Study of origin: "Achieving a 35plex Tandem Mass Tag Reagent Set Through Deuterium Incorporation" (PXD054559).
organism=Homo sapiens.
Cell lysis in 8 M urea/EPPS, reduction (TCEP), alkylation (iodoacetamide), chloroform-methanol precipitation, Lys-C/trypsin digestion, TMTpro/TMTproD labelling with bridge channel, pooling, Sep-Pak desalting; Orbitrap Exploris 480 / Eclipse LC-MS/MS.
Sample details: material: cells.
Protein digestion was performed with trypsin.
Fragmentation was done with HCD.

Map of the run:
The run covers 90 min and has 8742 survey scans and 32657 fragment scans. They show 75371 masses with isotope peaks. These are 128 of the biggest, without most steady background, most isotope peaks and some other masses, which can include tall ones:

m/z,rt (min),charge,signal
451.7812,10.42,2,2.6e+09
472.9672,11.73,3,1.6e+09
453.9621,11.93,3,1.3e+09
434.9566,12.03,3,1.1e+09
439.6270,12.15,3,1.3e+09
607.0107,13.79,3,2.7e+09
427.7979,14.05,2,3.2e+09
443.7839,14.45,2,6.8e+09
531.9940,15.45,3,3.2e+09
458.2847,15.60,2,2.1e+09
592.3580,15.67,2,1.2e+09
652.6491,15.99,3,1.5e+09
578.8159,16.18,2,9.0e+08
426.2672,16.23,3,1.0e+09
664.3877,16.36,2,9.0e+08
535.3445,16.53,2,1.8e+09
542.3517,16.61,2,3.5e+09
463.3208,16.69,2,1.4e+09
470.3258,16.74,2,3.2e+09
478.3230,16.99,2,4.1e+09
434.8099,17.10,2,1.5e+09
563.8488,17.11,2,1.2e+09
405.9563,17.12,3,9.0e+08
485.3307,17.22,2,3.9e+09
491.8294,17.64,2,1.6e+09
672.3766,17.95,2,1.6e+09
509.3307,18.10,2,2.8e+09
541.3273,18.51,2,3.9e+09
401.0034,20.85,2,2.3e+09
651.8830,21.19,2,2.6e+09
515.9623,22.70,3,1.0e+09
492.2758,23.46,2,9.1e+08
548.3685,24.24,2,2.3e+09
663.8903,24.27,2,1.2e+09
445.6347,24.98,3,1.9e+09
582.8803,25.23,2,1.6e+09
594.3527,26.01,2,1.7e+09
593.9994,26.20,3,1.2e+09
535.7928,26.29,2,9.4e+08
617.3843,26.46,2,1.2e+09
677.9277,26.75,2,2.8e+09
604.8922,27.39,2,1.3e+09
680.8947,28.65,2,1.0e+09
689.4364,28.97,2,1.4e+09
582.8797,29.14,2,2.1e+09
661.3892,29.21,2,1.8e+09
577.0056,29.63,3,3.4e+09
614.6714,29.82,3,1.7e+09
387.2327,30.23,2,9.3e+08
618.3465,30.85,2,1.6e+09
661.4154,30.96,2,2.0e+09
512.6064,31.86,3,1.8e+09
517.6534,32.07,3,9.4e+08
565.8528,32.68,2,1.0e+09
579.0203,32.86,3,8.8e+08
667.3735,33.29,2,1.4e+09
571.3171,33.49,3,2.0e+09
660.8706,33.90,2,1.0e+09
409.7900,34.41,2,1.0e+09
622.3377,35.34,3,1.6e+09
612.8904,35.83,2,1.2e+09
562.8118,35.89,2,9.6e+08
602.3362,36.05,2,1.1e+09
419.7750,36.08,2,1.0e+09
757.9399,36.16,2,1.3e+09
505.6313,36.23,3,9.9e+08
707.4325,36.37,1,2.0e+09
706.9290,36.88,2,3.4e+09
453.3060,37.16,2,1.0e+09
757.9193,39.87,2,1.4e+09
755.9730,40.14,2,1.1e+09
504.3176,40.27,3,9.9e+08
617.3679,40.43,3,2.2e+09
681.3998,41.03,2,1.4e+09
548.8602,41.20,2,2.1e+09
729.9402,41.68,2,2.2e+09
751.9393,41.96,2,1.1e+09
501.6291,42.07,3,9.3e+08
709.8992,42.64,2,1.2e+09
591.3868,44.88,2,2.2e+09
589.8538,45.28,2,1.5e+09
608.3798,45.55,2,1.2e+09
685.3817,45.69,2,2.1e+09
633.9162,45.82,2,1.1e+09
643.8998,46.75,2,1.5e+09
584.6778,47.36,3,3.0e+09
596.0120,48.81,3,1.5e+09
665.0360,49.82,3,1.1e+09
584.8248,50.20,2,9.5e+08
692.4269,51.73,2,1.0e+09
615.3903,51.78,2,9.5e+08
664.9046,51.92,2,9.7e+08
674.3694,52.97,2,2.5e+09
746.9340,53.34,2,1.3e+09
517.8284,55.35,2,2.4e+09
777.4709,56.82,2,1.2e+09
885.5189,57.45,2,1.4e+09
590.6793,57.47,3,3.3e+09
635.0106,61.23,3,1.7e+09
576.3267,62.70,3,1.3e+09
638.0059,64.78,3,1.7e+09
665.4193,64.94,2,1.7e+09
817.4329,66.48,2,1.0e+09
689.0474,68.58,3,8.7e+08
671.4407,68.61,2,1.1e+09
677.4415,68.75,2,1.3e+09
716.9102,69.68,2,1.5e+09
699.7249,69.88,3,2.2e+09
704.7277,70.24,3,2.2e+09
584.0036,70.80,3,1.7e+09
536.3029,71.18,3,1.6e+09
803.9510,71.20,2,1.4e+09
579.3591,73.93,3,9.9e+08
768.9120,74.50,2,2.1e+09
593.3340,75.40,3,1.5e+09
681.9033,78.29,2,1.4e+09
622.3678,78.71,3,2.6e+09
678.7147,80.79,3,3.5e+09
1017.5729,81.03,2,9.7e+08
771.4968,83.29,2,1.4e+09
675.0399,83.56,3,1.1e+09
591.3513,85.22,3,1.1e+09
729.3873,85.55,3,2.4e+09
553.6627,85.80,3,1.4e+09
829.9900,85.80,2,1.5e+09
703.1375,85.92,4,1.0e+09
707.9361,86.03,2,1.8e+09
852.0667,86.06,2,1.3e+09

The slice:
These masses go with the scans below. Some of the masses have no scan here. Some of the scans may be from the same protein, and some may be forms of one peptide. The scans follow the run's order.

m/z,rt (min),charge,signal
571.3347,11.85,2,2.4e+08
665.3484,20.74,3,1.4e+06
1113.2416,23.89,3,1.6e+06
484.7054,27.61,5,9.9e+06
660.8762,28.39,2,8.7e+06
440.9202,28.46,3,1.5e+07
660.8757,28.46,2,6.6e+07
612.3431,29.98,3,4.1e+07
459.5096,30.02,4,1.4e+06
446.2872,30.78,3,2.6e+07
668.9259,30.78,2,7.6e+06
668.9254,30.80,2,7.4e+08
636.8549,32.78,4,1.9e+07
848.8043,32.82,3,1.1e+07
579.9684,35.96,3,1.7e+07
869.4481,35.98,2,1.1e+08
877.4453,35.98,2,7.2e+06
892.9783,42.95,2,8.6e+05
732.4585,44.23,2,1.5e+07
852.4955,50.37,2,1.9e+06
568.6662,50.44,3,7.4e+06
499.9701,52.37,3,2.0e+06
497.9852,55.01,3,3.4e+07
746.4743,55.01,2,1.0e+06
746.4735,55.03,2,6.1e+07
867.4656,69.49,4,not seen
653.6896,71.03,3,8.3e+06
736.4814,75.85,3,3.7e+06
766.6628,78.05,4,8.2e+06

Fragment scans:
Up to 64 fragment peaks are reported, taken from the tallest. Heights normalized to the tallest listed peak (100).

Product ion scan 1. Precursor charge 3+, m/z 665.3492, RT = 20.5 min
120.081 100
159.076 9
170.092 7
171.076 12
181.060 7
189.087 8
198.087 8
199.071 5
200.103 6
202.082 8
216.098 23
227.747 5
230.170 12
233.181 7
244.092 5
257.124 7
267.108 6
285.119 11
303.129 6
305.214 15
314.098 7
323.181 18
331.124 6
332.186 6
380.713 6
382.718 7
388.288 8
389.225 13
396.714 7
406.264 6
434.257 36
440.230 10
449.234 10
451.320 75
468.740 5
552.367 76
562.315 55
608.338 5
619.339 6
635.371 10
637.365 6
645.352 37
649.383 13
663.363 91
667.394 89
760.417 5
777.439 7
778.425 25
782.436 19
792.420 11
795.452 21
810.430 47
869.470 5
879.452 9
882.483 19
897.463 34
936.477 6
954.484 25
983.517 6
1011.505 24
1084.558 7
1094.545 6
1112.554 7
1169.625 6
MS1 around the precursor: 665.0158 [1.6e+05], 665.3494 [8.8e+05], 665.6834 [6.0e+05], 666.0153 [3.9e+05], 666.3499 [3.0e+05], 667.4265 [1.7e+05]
Marked peaks: 451.32 -> y1 +K(+304.21), 552.37 -> y2 +T, 667.39 -> y3 +D, 795.45 -> y4 +Q, 882.48 -> y5 +S, 434.26 -> b1 +(+304.21)-E, 562.32 -> b2 +Q, 663.36 -> b3 +T, 810.43 -> b4 +F, 897.46 -> b5 +S, 954.48 -> b6 +G, 1011.51 -> b7 +G, 1112.55 -> b8 +T, 649.38 -> y3-H2O, 777.44 -> y4-H2O, 778.43 -> y4-NH3, 389.23 -> y4-H2O^2, 645.35 -> b3-H2O, 792.42 -> b4-H2O, 879.45 -> b5-H2O, 936.48 -> b6-H2O, 1094.55 -> b8-H2O, 406.26 -> a1, 635.37 -> a3, 782.44 -> a4, 869.47 -> a5, 983.52 -> a7, 1084.56 -> a8, 159.08 -> internal GT, 171.08 -> internal TS-H2O, 189.09 -> internal TS, 198.09 -> internal SQ-H2O, 202.08 -> internal SGG, 216.10 -> internal SQ, 244.09 -> internal QD, 303.13 -> internal SGGT, 331.12 -> internal SQD, 120.08 -> F immonium, 305.21 -> intact tag
Candidate peptides:
1. (+304.21)-EQTFSGGTSQDTK(+304.21) - 99%

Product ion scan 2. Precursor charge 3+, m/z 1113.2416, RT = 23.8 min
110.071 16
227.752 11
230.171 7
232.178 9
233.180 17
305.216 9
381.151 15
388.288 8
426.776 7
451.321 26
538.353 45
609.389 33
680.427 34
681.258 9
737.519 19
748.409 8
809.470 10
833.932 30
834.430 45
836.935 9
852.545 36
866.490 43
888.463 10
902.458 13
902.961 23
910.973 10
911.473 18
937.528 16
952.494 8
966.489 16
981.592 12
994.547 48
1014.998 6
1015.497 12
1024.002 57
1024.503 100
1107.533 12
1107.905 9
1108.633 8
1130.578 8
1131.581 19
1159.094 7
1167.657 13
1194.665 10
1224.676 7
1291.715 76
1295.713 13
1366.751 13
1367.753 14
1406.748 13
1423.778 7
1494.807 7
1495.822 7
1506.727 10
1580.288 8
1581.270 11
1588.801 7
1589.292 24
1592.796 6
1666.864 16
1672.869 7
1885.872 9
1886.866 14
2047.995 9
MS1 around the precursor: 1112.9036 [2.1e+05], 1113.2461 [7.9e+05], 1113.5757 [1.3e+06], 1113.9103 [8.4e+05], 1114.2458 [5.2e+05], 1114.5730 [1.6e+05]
Marked peaks: 451.32 -> y1 +K(+304.21), 538.35 -> y2 +S, 609.39 -> y3 +A, 680.43 -> y4 +A, 809.47 -> y5 +E, 866.49 -> y6 +G, 937.53 -> y7 +A, 994.55 -> y8 +G, 1194.67 -> y10 +SL, 1291.72 -> y11 +P, 1406.75 -> y12 +D, 902.46 -> b6-H2O, 1015.50 -> b15-NH3^2, 381.15 -> internal AGDH, 110.07 -> H immonium, 305.22 -> intact tag
Candidate peptides:
1. (+304.21)-KDEGEGAAGAGDHK(+304.21)DPSLGAGEAASK(+304.21) - 55%
2. K(+304.21)DEGEGAAGAGDHK(+304.21)DPSLGAGEAASK(+304.21) - 30%

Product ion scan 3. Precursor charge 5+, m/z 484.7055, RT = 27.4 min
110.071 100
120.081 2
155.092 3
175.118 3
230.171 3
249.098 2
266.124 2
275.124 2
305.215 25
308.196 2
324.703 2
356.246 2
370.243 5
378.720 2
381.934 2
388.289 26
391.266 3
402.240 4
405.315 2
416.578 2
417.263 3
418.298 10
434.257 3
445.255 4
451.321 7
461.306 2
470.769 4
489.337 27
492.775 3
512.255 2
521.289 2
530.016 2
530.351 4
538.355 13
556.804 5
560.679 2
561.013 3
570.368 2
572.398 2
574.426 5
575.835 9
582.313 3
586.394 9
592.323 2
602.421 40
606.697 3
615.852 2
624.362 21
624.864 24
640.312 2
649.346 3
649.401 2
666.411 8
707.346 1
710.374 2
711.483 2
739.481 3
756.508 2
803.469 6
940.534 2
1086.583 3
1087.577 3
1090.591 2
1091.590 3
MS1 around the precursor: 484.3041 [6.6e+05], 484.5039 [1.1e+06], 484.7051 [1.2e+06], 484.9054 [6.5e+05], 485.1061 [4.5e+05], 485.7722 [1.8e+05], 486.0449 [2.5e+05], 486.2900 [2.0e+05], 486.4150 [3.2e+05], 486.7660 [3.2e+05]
Marked peaks: 451.32 -> y1 +K(+304.21), 538.36 -> y2 +S, 666.41 -> y3 +Q, 803.47 -> y4 +H, 402.24 -> y4^2, 940.53 -> y5 +H, 470.77 -> y5^2, 575.84 -> y7^2 +PL, 624.36 -> y8^2 +P, 416.58 -> y8^3, 560.68 -> y9^3 +K(+304.21), 418.30 -> b1 +(+304.21)-L, 489.34 -> b2 +A, 602.42 -> b3 +L, 739.48 -> b4 +H, 370.24 -> b4^2, 586.39 -> b5^2 +K(+304.21), 391.27 -> b5^3, 324.70 -> y3-H2O^2, 615.85 -> y8-NH3^2, 574.43 -> a3, 711.48 -> a4, 266.12 -> internal HQ, 275.12 -> internal HH, 308.20 -> internal PPL, 445.26 -> internal PPLH, 570.37 -> internal HK(+304.21), 582.31 -> internal PPLHH, 710.37 -> internal PPLHHQ, 110.07 -> H immonium, 305.22 -> intact tag, 561.01 -> y9^3 13C, 624.86 -> y8^2 13C
Candidate peptides:
1. (+304.21)-LALHK(+304.21)PPLHHQSK(+304.21) with an M+1 precursor - 99%

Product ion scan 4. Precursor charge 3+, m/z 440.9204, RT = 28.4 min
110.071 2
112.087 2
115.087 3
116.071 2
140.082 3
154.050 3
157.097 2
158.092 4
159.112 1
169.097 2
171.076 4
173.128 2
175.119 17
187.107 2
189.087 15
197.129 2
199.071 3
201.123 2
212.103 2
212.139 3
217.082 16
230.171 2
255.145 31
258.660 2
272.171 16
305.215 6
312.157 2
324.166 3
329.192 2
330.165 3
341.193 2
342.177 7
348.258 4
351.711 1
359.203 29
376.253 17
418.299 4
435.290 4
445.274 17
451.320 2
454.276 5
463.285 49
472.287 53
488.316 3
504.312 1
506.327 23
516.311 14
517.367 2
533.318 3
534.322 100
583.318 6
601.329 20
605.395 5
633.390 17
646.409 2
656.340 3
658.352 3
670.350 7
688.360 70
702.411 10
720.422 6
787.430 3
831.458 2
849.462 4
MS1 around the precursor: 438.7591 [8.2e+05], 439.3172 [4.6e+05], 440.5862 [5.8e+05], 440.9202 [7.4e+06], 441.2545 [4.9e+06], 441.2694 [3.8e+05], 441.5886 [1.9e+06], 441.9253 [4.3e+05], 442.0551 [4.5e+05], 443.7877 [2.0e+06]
Marked peaks: 175.12 -> y1 +R, 272.17 -> y2 +P, 359.20 -> y3 +S, 472.29 -> y4 +L, 601.33 -> y5 +E, 688.36 -> y6 +S, 787.43 -> y7 +V, 376.25 -> b1 +(+304.21)-A, 463.29 -> b2 +S, 534.32 -> b3 +A, 633.39 -> b4 +V, 720.42 -> b5 +S, 849.46 -> b6 +E, 158.09 -> y1-NH3, 255.15 -> y2-NH3, 341.19 -> y3-H2O, 342.18 -> y3-NH3, 454.28 -> y4-H2O, 583.32 -> y5-H2O, 670.35 -> y6-H2O, 445.27 -> b2-H2O, 516.31 -> b3-H2O, 702.41 -> b5-H2O, 831.46 -> b6-H2O, 348.26 -> a1, 435.29 -> a2, 506.33 -> a3, 605.40 -> a4, 159.11 -> internal VS-CO, 169.10 -> internal VS-H2O, 173.13 -> internal LS-CO, 187.11 -> internal VS, 189.09 -> internal SE-CO, 199.07 -> internal SE-H2O, 201.12 -> internal LS, 217.08 -> internal SE, 312.16 -> internal SEL-H2O, 330.17 -> internal SEL, 112.09 -> R-NH3 immonium, 305.22 -> intact tag
Candidate peptides:
1. (+304.21)-ASAVSELSPR - 99%

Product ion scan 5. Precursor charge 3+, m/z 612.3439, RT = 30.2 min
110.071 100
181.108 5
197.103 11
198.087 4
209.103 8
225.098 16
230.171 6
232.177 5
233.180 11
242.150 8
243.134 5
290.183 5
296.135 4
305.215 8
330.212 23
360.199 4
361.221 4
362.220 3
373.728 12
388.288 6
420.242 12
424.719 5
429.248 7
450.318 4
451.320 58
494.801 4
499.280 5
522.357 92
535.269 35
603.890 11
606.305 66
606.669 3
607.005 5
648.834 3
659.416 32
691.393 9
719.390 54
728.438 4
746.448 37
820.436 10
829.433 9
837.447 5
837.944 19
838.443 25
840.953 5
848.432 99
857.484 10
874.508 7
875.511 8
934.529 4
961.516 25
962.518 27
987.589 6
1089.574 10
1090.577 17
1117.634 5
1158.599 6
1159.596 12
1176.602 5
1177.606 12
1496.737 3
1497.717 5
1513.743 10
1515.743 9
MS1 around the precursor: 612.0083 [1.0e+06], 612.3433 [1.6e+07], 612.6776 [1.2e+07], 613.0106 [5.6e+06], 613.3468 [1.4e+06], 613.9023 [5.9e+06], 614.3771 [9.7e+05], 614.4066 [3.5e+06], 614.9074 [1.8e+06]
Marked peaks: 451.32 -> y1 +K(+304.21), 522.36 -> y2 +A, 659.42 -> y3 +H, 330.21 -> y3^2, 746.45 -> y4 +S, 373.73 -> y4^2, 874.51 -> y5 +Q, 987.59 -> y6 +L, 420.24 -> b1 +(+304.21)-D, 535.27 -> b2 +D, 606.31 -> b3 +A, 719.39 -> b4 +L, 848.43 -> b5 +E, 961.52 -> b6 +L, 1089.57 -> b7 +Q, 1176.60 -> b8 +S, 728.44 -> y4-H2O, 857.48 -> y5-NH3, 429.25 -> y5-NH3^2, 1158.60 -> b8-H2O, 691.39 -> a4, 820.44 -> a5, 606.67 -> parent-NH3^3, 181.11 -> internal HA-CO, 197.10 -> internal SH-CO, 209.10 -> internal HA, 225.10 -> internal SH, 242.15 -> internal LQ, 243.13 -> internal LE, 296.14 -> internal SHA, 110.07 -> H immonium, 305.22 -> intact tag, 607.01 -> parent-NH3^3 13C, 875.51 -> y5 13C, 962.52 -> b6 13C
Candidate peptides:
1. (+304.21)-DDALELQSHAK(+304.21) - 99%

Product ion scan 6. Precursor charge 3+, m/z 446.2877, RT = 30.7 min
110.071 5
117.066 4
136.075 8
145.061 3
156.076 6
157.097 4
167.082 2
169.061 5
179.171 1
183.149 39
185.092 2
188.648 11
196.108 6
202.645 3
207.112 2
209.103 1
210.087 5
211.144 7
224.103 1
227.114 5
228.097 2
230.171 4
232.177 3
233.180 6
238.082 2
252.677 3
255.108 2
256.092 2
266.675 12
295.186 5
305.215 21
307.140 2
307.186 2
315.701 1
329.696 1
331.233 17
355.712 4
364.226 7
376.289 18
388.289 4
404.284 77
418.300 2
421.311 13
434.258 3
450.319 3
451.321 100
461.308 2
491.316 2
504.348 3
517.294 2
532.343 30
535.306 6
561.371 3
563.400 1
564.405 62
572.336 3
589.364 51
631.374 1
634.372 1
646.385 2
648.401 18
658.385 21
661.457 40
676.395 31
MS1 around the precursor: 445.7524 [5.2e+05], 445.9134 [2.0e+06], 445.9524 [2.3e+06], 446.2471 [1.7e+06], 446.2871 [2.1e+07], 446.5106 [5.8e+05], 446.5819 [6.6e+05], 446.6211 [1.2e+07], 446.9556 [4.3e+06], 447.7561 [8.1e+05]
Marked peaks: 451.32 -> y1 +K(+304.21), 564.41 -> y2 +L, 661.46 -> y3 +P, 331.23 -> y3^2, 404.28 -> b1 +(+304.21)-V, 532.34 -> b2 +Q, 589.36 -> b3 +G, 676.40 -> b4 +S, 572.34 -> b3-NH3, 658.39 -> b4-H2O, 376.29 -> a1, 504.35 -> a2, 561.37 -> a3, 648.40 -> a4, 117.07 -> internal GS-CO, 145.06 -> internal GS, 157.10 -> internal SP-CO, 167.08 -> internal SP-H2O, 183.15 -> internal PL-CO, 185.09 -> internal SP, 211.14 -> internal PL, 305.22 -> intact tag
Candidate peptides:
1. (+304.21)-VQGSPLK(+304.21) - 98%

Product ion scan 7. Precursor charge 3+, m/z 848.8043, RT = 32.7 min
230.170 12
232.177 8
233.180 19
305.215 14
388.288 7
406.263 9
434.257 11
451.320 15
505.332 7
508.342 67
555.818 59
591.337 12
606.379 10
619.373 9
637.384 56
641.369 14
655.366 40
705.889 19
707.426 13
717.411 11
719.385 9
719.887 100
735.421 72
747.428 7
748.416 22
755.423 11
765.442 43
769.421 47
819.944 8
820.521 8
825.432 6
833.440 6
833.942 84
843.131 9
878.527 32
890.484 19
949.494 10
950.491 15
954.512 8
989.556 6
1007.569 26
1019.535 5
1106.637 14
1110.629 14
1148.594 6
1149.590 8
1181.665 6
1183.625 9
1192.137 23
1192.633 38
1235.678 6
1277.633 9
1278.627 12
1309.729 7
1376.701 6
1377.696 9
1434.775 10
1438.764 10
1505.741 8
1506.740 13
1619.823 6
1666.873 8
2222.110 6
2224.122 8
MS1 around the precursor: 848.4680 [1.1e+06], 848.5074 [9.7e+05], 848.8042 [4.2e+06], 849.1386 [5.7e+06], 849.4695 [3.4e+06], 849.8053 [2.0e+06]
Marked peaks: 451.32 -> y1 +K(+304.21), 508.34 -> y2 +G, 637.38 -> y3 +E, 765.44 -> y4 +Q, 878.53 -> y5 +L, 1007.57 -> y6 +E, 1106.64 -> y7 +V, 1235.68 -> y8 +E, 1434.78 -> y10 +AQ, 434.26 -> b1 +(+304.21)-E, 1110.63 -> b4 +K(+304.21)ED, 555.82 -> b4^2, 1181.67 -> b5 +A, 591.34 -> b5^2, 1309.73 -> b6 +Q, 655.37 -> b6^2, 1438.76 -> b7 +E, 719.89 -> b7^2, 769.42 -> b8^2 +V, 1666.87 -> b9 +E, 833.94 -> b9^2, 890.48 -> b10^2 +L, 954.51 -> b11^2 +Q, 619.37 -> y3-H2O, 747.43 -> y4-H2O, 748.42 -> y4-NH3, 989.56 -> y6-H2O, 825.43 -> b9-NH3^2, 406.26 -> a1, 843.13 -> parent-NH3^3, 305.22 -> intact tag
Candidate peptides:
1. (+304.21)-EK(+304.21)EDAQEVELQEGK(+304.21) - 99%

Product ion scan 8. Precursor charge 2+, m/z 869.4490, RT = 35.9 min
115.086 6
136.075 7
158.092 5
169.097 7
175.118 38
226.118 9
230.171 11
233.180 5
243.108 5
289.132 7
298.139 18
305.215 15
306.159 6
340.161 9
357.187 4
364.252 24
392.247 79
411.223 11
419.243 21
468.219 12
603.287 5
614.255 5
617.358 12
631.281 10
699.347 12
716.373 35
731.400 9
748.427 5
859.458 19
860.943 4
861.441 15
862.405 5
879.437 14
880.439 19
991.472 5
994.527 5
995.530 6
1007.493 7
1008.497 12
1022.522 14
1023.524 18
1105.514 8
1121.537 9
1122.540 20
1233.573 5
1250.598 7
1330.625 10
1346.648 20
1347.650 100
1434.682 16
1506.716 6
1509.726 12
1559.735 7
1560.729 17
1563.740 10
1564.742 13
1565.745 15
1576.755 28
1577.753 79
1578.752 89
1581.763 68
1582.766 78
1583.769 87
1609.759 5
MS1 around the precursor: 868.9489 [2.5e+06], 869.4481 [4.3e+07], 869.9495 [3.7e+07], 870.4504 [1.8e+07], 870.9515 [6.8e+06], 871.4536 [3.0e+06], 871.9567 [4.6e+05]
Marked peaks: 175.12 -> y1 +R, 306.16 -> y2 +M, 419.24 -> y3 +L, 716.37 -> y6 +PAE, 879.44 -> y7 +Y, 1007.49 -> y8 +Q, 1121.54 -> y9 +N, 1346.65 -> y11 +PQ, 392.25 -> b1 +(+304.21)-S, 617.36 -> b3 +PQ, 731.40 -> b4 +N, 859.46 -> b5 +Q, 1022.52 -> b6 +Y, 158.09 -> y1-NH3, 289.13 -> y2-NH3, 699.35 -> y6-NH3, 862.41 -> y7-NH3, 364.25 -> a1, 994.53 -> a6, 298.14 -> internal PAE, 340.16 -> internal PQN, 411.22 -> internal PAEL, 468.22 -> internal PQNQ, 631.28 -> internal PQNQY, 136.08 -> Y immonium, 305.22 -> intact tag, 995.53 -> a6 13C
Candidate peptides:
1. (+304.21)-SPQNQYPAELMR - 99%

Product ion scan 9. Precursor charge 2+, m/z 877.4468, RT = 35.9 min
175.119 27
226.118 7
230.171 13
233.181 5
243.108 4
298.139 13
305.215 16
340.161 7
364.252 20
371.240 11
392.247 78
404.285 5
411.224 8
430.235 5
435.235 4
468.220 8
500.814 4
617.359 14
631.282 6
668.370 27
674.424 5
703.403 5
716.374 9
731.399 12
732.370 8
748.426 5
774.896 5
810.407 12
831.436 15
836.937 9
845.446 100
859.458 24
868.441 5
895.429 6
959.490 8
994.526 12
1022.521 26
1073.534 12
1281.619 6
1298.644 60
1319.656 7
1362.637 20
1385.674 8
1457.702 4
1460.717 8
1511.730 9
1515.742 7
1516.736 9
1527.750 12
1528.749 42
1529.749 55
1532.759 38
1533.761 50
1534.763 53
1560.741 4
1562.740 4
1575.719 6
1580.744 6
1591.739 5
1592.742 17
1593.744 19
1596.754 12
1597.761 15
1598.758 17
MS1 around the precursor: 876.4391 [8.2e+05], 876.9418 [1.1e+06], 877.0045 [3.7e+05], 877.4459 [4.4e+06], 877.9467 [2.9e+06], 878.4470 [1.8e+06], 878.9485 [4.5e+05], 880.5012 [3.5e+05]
Relative to scan 8, this peptide measures about 16.00 Da heavier. The peaks in common include scan 8's b1, b3, b4, b5, b6 and y1. Shifted by that mass: that scan's y3 to 435.24, y6 to 732.37, y7 to 895.43, y11 to 1362.64.
Marked peaks: 175.12 -> y1 +R, 435.24 -> y3 +LM(+15.99), 732.37 -> y6 +PAE, 895.43 -> y7 +Y, 1362.64 -> y11, 392.25 -> b1 +(+304.21)-S, 617.36 -> b3 +PQ, 731.40 -> b4 +N, 859.46 -> b5 +Q, 1022.52 -> b6 +Y, 1319.66 -> b9 +PAE, 371.24 -> y3-CH4SO, 668.37 -> y6-CH4SO, 831.44 -> y7-CH4SO, 959.49 -> y8-CH4SO, 1073.53 -> y9-CH4SO, 1298.64 -> y11-CH4SO, 1562.74 -> b11-NH3, 364.25 -> a1, 703.40 -> a4, 994.53 -> a6, 845.45 -> parent-CH4SO^2, 868.44 -> parent-H2O^2, 298.14 -> internal PAE, 340.16 -> internal PQN, 411.22 -> internal PAEL, 468.22 -> internal PQNQ, 631.28 -> internal PQNQY, 305.22 -> intact tag
Candidate peptides:
1. (+304.21)-SPQNQYPAELM(+15.99)R - 99%

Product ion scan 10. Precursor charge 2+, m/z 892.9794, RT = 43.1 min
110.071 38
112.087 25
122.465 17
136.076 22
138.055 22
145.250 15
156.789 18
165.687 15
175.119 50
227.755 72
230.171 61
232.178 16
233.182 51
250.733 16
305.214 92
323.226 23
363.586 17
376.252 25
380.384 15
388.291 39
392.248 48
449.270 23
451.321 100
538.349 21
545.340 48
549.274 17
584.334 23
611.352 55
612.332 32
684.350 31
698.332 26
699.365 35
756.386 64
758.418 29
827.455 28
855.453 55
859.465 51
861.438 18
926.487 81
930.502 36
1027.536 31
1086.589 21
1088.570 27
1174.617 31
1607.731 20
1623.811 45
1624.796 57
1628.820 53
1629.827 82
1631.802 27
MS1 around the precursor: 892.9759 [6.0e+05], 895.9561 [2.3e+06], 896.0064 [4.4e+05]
Marked peaks: 451.32 -> y1 +K(+304.21), 611.35 -> y2 +C(+57.02), 758.42 -> y3 +F, 859.47 -> y4 +T, 930.50 -> y5 +A, 1086.59 -> y7 +GV, 392.25 -> b1 +(+304.21)-S, 449.27 -> b2 +G, 612.33 -> b3 +Y, 699.37 -> b4 +S, 756.39 -> b5 +G, 855.45 -> b6 +V, 926.49 -> b7 +A, 1027.54 -> b8 +T, 1174.62 -> b9 +F, 584.33 -> a3, 827.46 -> a6, 136.08 -> Y immonium, 305.21 -> intact tag
Candidate peptides:
1. (+304.21)-SGYSGVATFC(+57.02)K(+304.21) - 99%

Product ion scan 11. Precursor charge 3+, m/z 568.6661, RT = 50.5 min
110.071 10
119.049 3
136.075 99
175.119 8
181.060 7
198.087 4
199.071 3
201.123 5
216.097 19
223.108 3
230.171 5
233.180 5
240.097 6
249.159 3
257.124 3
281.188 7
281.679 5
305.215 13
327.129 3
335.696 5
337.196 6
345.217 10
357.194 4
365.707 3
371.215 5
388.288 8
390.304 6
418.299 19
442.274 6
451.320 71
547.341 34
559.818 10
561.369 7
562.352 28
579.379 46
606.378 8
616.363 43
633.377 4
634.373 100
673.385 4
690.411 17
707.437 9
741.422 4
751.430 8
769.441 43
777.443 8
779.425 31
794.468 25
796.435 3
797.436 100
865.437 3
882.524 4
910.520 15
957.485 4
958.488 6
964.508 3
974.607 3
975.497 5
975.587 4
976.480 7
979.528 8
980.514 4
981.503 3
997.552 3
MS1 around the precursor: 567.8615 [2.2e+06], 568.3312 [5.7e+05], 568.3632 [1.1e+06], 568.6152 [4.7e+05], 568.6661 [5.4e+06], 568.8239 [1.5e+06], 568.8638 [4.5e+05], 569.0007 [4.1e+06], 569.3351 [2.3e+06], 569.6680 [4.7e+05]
Marked peaks: 451.32 -> y1 +K(+304.21), 579.38 -> y2 +Q, 707.44 -> y3 +Q, 794.47 -> y4 +S, 418.30 -> b1 +(+304.21)-L, 547.34 -> b2 +E, 634.37 -> b3 +S, 797.44 -> b4 +Y, 910.52 -> b5 +I, 997.55 -> b6 +S, 561.37 -> y2-H2O, 562.35 -> y2-NH3, 281.68 -> y2-NH3^2, 690.41 -> y3-NH3, 777.44 -> y4-NH3, 616.36 -> b3-H2O, 779.43 -> b4-H2O, 390.30 -> a1, 606.38 -> a3, 769.44 -> a4, 882.52 -> a5, 198.09 -> internal SQ-H2O, 201.12 -> internal IS, 216.10 -> internal SQ, 257.12 -> internal QQ, 136.08 -> Y immonium, 305.22 -> intact tag
Candidate peptides:
1. (+304.21)-LESYISQQK(+304.21) - 99%

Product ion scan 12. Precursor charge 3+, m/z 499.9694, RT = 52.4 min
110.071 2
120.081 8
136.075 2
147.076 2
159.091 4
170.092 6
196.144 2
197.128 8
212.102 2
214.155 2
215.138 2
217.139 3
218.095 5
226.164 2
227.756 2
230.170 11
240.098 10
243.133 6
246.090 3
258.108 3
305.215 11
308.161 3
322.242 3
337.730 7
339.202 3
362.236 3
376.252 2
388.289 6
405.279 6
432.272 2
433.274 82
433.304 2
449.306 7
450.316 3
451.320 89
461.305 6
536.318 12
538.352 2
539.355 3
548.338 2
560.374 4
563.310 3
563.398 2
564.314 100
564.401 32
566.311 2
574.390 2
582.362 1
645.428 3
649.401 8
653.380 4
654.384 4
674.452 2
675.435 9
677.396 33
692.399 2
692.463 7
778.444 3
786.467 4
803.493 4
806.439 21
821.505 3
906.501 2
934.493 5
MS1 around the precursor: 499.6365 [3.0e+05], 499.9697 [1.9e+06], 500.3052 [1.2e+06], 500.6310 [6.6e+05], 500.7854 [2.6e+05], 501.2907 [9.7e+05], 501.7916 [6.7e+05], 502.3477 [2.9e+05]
Marked peaks: 451.32 -> y1 +K(+304.21), 226.16 -> y1^2, 564.40 -> y2 +L, 692.46 -> y3 +Q, 821.51 -> y4 +E, 433.27 -> b1 +(+304.21)-Q, 564.31 -> b2 +M, 677.40 -> b3 +L, 806.44 -> b4 +E, 934.49 -> b5 +Q, 674.45 -> y3-H2O, 675.44 -> y3-NH3, 803.49 -> y4-H2O, 405.28 -> a1, 536.32 -> a2, 649.40 -> a3, 778.44 -> a4, 906.50 -> a5, 215.14 -> internal LE-CO, 240.10 -> internal EQ-H2O, 243.13 -> internal LE, 258.11 -> internal EQ, 305.22 -> intact tag
Candidate peptides:
1. (+304.21)-QMLEQLK(+304.21) - 90%
2. (+304.21)-QMIEQLK(+304.21) - 5%

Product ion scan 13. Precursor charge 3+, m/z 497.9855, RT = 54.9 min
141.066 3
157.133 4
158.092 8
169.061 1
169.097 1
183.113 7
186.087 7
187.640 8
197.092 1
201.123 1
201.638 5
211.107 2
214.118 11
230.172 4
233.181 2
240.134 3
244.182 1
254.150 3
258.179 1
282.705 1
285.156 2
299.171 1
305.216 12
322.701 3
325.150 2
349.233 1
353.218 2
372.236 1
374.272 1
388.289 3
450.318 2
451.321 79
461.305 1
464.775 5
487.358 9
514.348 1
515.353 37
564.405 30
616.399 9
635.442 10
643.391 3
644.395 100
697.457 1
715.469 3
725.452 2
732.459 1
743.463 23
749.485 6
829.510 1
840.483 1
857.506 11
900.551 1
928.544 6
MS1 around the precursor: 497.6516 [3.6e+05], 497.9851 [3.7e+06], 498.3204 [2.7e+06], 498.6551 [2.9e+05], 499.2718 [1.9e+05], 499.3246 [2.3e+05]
Marked peaks: 451.32 -> y1 +K(+304.21), 564.41 -> y2 +I, 282.71 -> y2^2, 635.44 -> y3 +A, 749.49 -> y4 +N, 515.35 -> b2 +(+304.21)-PL, 644.40 -> b3 +E, 743.46 -> b4 +V, 857.51 -> b5 +N, 928.54 -> b6 +A, 732.46 -> y4-NH3, 725.45 -> b4-H2O, 840.48 -> b5-NH3, 374.27 -> a1, 487.36 -> a2, 616.40 -> a3, 715.47 -> a4, 829.51 -> a5, 900.55 -> a6, 158.09 -> internal NA-CO, 186.09 -> internal NA, 214.12 -> internal VN, 285.16 -> internal VNA, 299.17 -> internal NAI, 305.22 -> intact tag
Candidate peptides:
1. (+304.21)-PLEVNAIK(+304.21) - 99%

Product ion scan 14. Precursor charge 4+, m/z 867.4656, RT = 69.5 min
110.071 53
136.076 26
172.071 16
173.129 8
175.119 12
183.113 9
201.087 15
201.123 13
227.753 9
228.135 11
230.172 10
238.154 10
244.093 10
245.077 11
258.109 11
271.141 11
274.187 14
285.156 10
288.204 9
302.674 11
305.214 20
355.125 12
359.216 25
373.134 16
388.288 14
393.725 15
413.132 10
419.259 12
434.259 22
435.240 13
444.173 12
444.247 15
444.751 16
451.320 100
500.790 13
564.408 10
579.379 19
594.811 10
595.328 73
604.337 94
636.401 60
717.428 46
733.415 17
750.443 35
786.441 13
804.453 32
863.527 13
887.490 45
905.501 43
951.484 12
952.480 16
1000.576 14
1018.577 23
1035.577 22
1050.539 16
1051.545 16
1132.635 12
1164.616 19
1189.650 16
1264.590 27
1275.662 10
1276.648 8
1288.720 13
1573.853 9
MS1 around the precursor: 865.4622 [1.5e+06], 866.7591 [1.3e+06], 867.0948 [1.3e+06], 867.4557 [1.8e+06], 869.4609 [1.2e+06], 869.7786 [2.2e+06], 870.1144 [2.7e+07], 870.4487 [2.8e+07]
Marked peaks: 451.32 -> y1 +K(+304.21), 579.38 -> y2 +Q, 636.40 -> y3 +G, 750.44 -> y4 +N, 863.53 -> y5 +L, 1035.58 -> y7 +GD, 1164.62 -> y8 +E, 419.26 -> b1 +(+304.21)-N, 604.34 -> b3 +GQ, 717.43 -> b4 +L, 804.45 -> b5 +S, 905.50 -> b6 +T, 1018.58 -> b7 +I, 1132.64 -> b8 +N, 1189.65 -> b9 +G, 1288.72 -> b10 +V, 733.42 -> y4-NH3, 1275.66 -> y9-NH3, 786.44 -> b5-H2O, 887.49 -> b6-H2O, 1000.58 -> b7-H2O, 172.07 -> internal NG, 173.13 -> internal LS-CO, 183.11 -> internal LS-H2O, 201.09 -> internal AE, 201.12 -> internal LS, 228.14 -> internal IN, 244.09 -> internal QD, 245.08 -> internal DE, 258.11 -> internal EQ, 271.14 -> internal NGV, 285.16 -> internal ING, 355.13 -> internal EQD-H2O, 373.13 -> internal EQD, 444.17 -> internal AEQD, 305.21 -> intact tag
Candidate peptides:
1. (+304.21)-NGQLSTINGVAEQDELSLQEGDLNGQK(+304.21) with an M+1 precursor - 85%

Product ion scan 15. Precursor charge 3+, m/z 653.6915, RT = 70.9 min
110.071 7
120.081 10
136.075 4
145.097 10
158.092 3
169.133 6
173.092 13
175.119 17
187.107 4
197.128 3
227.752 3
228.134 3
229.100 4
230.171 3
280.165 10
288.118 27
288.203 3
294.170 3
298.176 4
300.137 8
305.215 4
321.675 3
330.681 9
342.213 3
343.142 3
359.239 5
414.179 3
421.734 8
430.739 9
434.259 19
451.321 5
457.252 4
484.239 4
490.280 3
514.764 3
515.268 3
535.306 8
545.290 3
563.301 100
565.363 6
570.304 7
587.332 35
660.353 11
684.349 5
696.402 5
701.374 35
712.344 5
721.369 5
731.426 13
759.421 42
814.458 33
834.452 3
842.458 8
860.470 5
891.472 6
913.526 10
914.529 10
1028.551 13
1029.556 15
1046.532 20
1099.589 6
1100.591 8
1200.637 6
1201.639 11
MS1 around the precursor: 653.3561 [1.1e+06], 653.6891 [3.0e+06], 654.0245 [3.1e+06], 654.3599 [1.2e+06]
Marked peaks: 175.12 -> y1 +R, 288.20 -> y2 +L, 359.24 -> y3 +A, 490.28 -> y4 +M, 587.33 -> y5 +P, 294.17 -> y5^2, 701.37 -> y6 +N, 814.46 -> y7 +I, 913.53 -> y8 +V, 1028.55 -> y9 +D, 1099.59 -> y10 +A, 1200.64 -> y11 +T, 434.26 -> b1 +(+304.21)-E, 563.30 -> b2 +E, 660.35 -> b3 +P, 759.42 -> b4 +V, 860.47 -> b5 +T, 1046.53 -> b7 +AD, 158.09 -> y1-NH3, 342.21 -> y3-NH3, 570.30 -> y5-NH3, 684.35 -> y6-NH3, 545.29 -> b2-H2O, 842.46 -> b5-H2O, 535.31 -> a2, 731.43 -> a4, 145.10 -> internal TA-CO, 169.13 -> internal PV-CO, 173.09 -> internal TA, 197.13 -> internal PV, 228.13 -> internal IN, 229.10 -> internal PM, 280.17 -> internal PVT-H2O, 288.12 -> internal TAD, 298.18 -> internal PVT, 300.14 -> internal PMA, 343.14 -> internal NPM, 414.18 -> internal NPMA, 484.24 -> internal PVTAD, 305.22 -> intact tag, 914.53 -> y8 13C, 1029.56 -> y9 13C
Candidate peptides:
1. (+304.21)-EEPVTADVINPMALR - 99%

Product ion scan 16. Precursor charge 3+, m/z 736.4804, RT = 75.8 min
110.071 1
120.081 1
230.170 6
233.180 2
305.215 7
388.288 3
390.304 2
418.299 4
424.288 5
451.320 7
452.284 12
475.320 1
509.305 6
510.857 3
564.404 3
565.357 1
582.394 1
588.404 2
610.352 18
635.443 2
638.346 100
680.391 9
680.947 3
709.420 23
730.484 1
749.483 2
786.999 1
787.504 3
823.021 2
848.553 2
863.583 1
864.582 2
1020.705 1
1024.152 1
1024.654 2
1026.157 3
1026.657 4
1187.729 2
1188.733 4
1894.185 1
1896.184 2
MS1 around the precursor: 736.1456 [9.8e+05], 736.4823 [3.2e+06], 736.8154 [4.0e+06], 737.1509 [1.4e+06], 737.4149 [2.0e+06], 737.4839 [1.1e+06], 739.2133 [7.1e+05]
Compared with scan 13, the neutral mass is about 715.48 Da heavier. The peaks in common include scan 13's y1, y2, y3 and y4.
Marked peaks: 451.32 -> y1 +K(+304.21), 564.40 -> y2 +I, 635.44 -> y3 +A, 749.48 -> y4 +N, 848.55 -> y5 +V, 1187.73 -> y8 +PLE, 418.30 -> b1 +(+304.21)-L, 475.32 -> b2 +G, 588.40 -> b3 +L, 1020.71 -> b4 +K(+304.21), 510.86 -> b4^2, 787.00 -> b9^2, 390.30 -> a1, 730.48 -> parent-H2O^3, 305.22 -> intact tag
Candidate peptides:
1. (+304.21)-LGLK(+304.21)PLEVNAIK(+304.21) - 90%

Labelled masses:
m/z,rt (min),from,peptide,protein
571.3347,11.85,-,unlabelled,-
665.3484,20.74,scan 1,(+304.21)-EQTFSGGTSQDTK(+304.21),THRAP3
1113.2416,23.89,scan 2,(+304.21)-KDEGEGAAGAGDHK(+304.21)DPSLGAGEAASK(+304.21) (site uncertain),AKAP12
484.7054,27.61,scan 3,(+304.21)-LALHK(+304.21)PPLHHQSK(+304.21) with an M+1 precursor,CPSF1
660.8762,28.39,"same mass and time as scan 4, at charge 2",(+304.21)-ASAVSELSPR,THRAP3
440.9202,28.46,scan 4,(+304.21)-ASAVSELSPR,THRAP3
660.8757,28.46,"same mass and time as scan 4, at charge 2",(+304.21)-ASAVSELSPR,THRAP3
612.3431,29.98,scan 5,(+304.21)-DDALELQSHAK(+304.21),AKAP12
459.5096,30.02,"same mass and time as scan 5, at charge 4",(+304.21)-DDALELQSHAK(+304.21),AKAP12
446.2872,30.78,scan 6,(+304.21)-VQGSPLK(+304.21),AKAP12
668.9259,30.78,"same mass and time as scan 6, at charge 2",(+304.21)-VQGSPLK(+304.21),AKAP12
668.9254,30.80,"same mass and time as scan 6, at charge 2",(+304.21)-VQGSPLK(+304.21),AKAP12
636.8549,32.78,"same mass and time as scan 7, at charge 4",(+304.21)-EK(+304.21)EDAQEVELQEGK(+304.21),AKAP12
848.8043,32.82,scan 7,(+304.21)-EK(+304.21)EDAQEVELQEGK(+304.21),AKAP12
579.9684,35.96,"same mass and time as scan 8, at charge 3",(+304.21)-SPQNQYPAELMR,MCM7
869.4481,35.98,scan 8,(+304.21)-SPQNQYPAELMR,MCM7
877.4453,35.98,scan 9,(+304.21)-SPQNQYPAELM(+15.99)R,MCM7
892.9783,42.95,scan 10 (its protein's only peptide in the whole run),(+304.21)-SGYSGVATFC(+57.02)K(+304.21),APEX2 (rests on one peptide)
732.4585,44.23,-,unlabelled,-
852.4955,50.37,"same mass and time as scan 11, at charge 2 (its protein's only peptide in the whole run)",(+304.21)-LESYISQQK(+304.21),TRPM4 (rests on one peptide)
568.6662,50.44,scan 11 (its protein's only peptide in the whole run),(+304.21)-LESYISQQK(+304.21),TRPM4 (rests on one peptide)
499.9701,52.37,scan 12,(+304.21)-QMLEQLK(+304.21),a variant or close relative of MYO18A
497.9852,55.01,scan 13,(+304.21)-PLEVNAIK(+304.21),SART1
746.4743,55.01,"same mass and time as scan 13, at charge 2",(+304.21)-PLEVNAIK(+304.21),SART1
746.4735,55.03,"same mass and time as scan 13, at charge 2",(+304.21)-PLEVNAIK(+304.21),SART1
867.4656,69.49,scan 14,(+304.21)-NGQLSTINGVAEQDELSLQEGDLNGQK(+304.21) with an M+1 precursor,AKAP12
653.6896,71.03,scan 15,(+304.21)-EEPVTADVINPMALR,SART1
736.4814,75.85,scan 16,(+304.21)-LGLK(+304.21)PLEVNAIK(+304.21),SART1
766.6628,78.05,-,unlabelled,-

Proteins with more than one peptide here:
- Scans 1 and 4: 2 peptides of Thyroid hormone receptor-associated protein 3 (THRAP3, Q9Y2W1). These scans cover residues 203-215 and 236-245 of its 955 residues.
- Scans 2, 5, 6, 7 and 14: 5 peptides of A-kinase anchor protein 12 (AKAP12, Q02952). These scans cover residues 59-85, 203-228, 511-517, 1317-1327 and 1737-1750 of its 1782 residues.
- Scans 13, 15 and 16: 3 peptides of U4/U6.U5 tri-snRNP-associated protein 1 (SART1, O43290). These scans cover residues 130-141 and 148-162 of its 800 residues.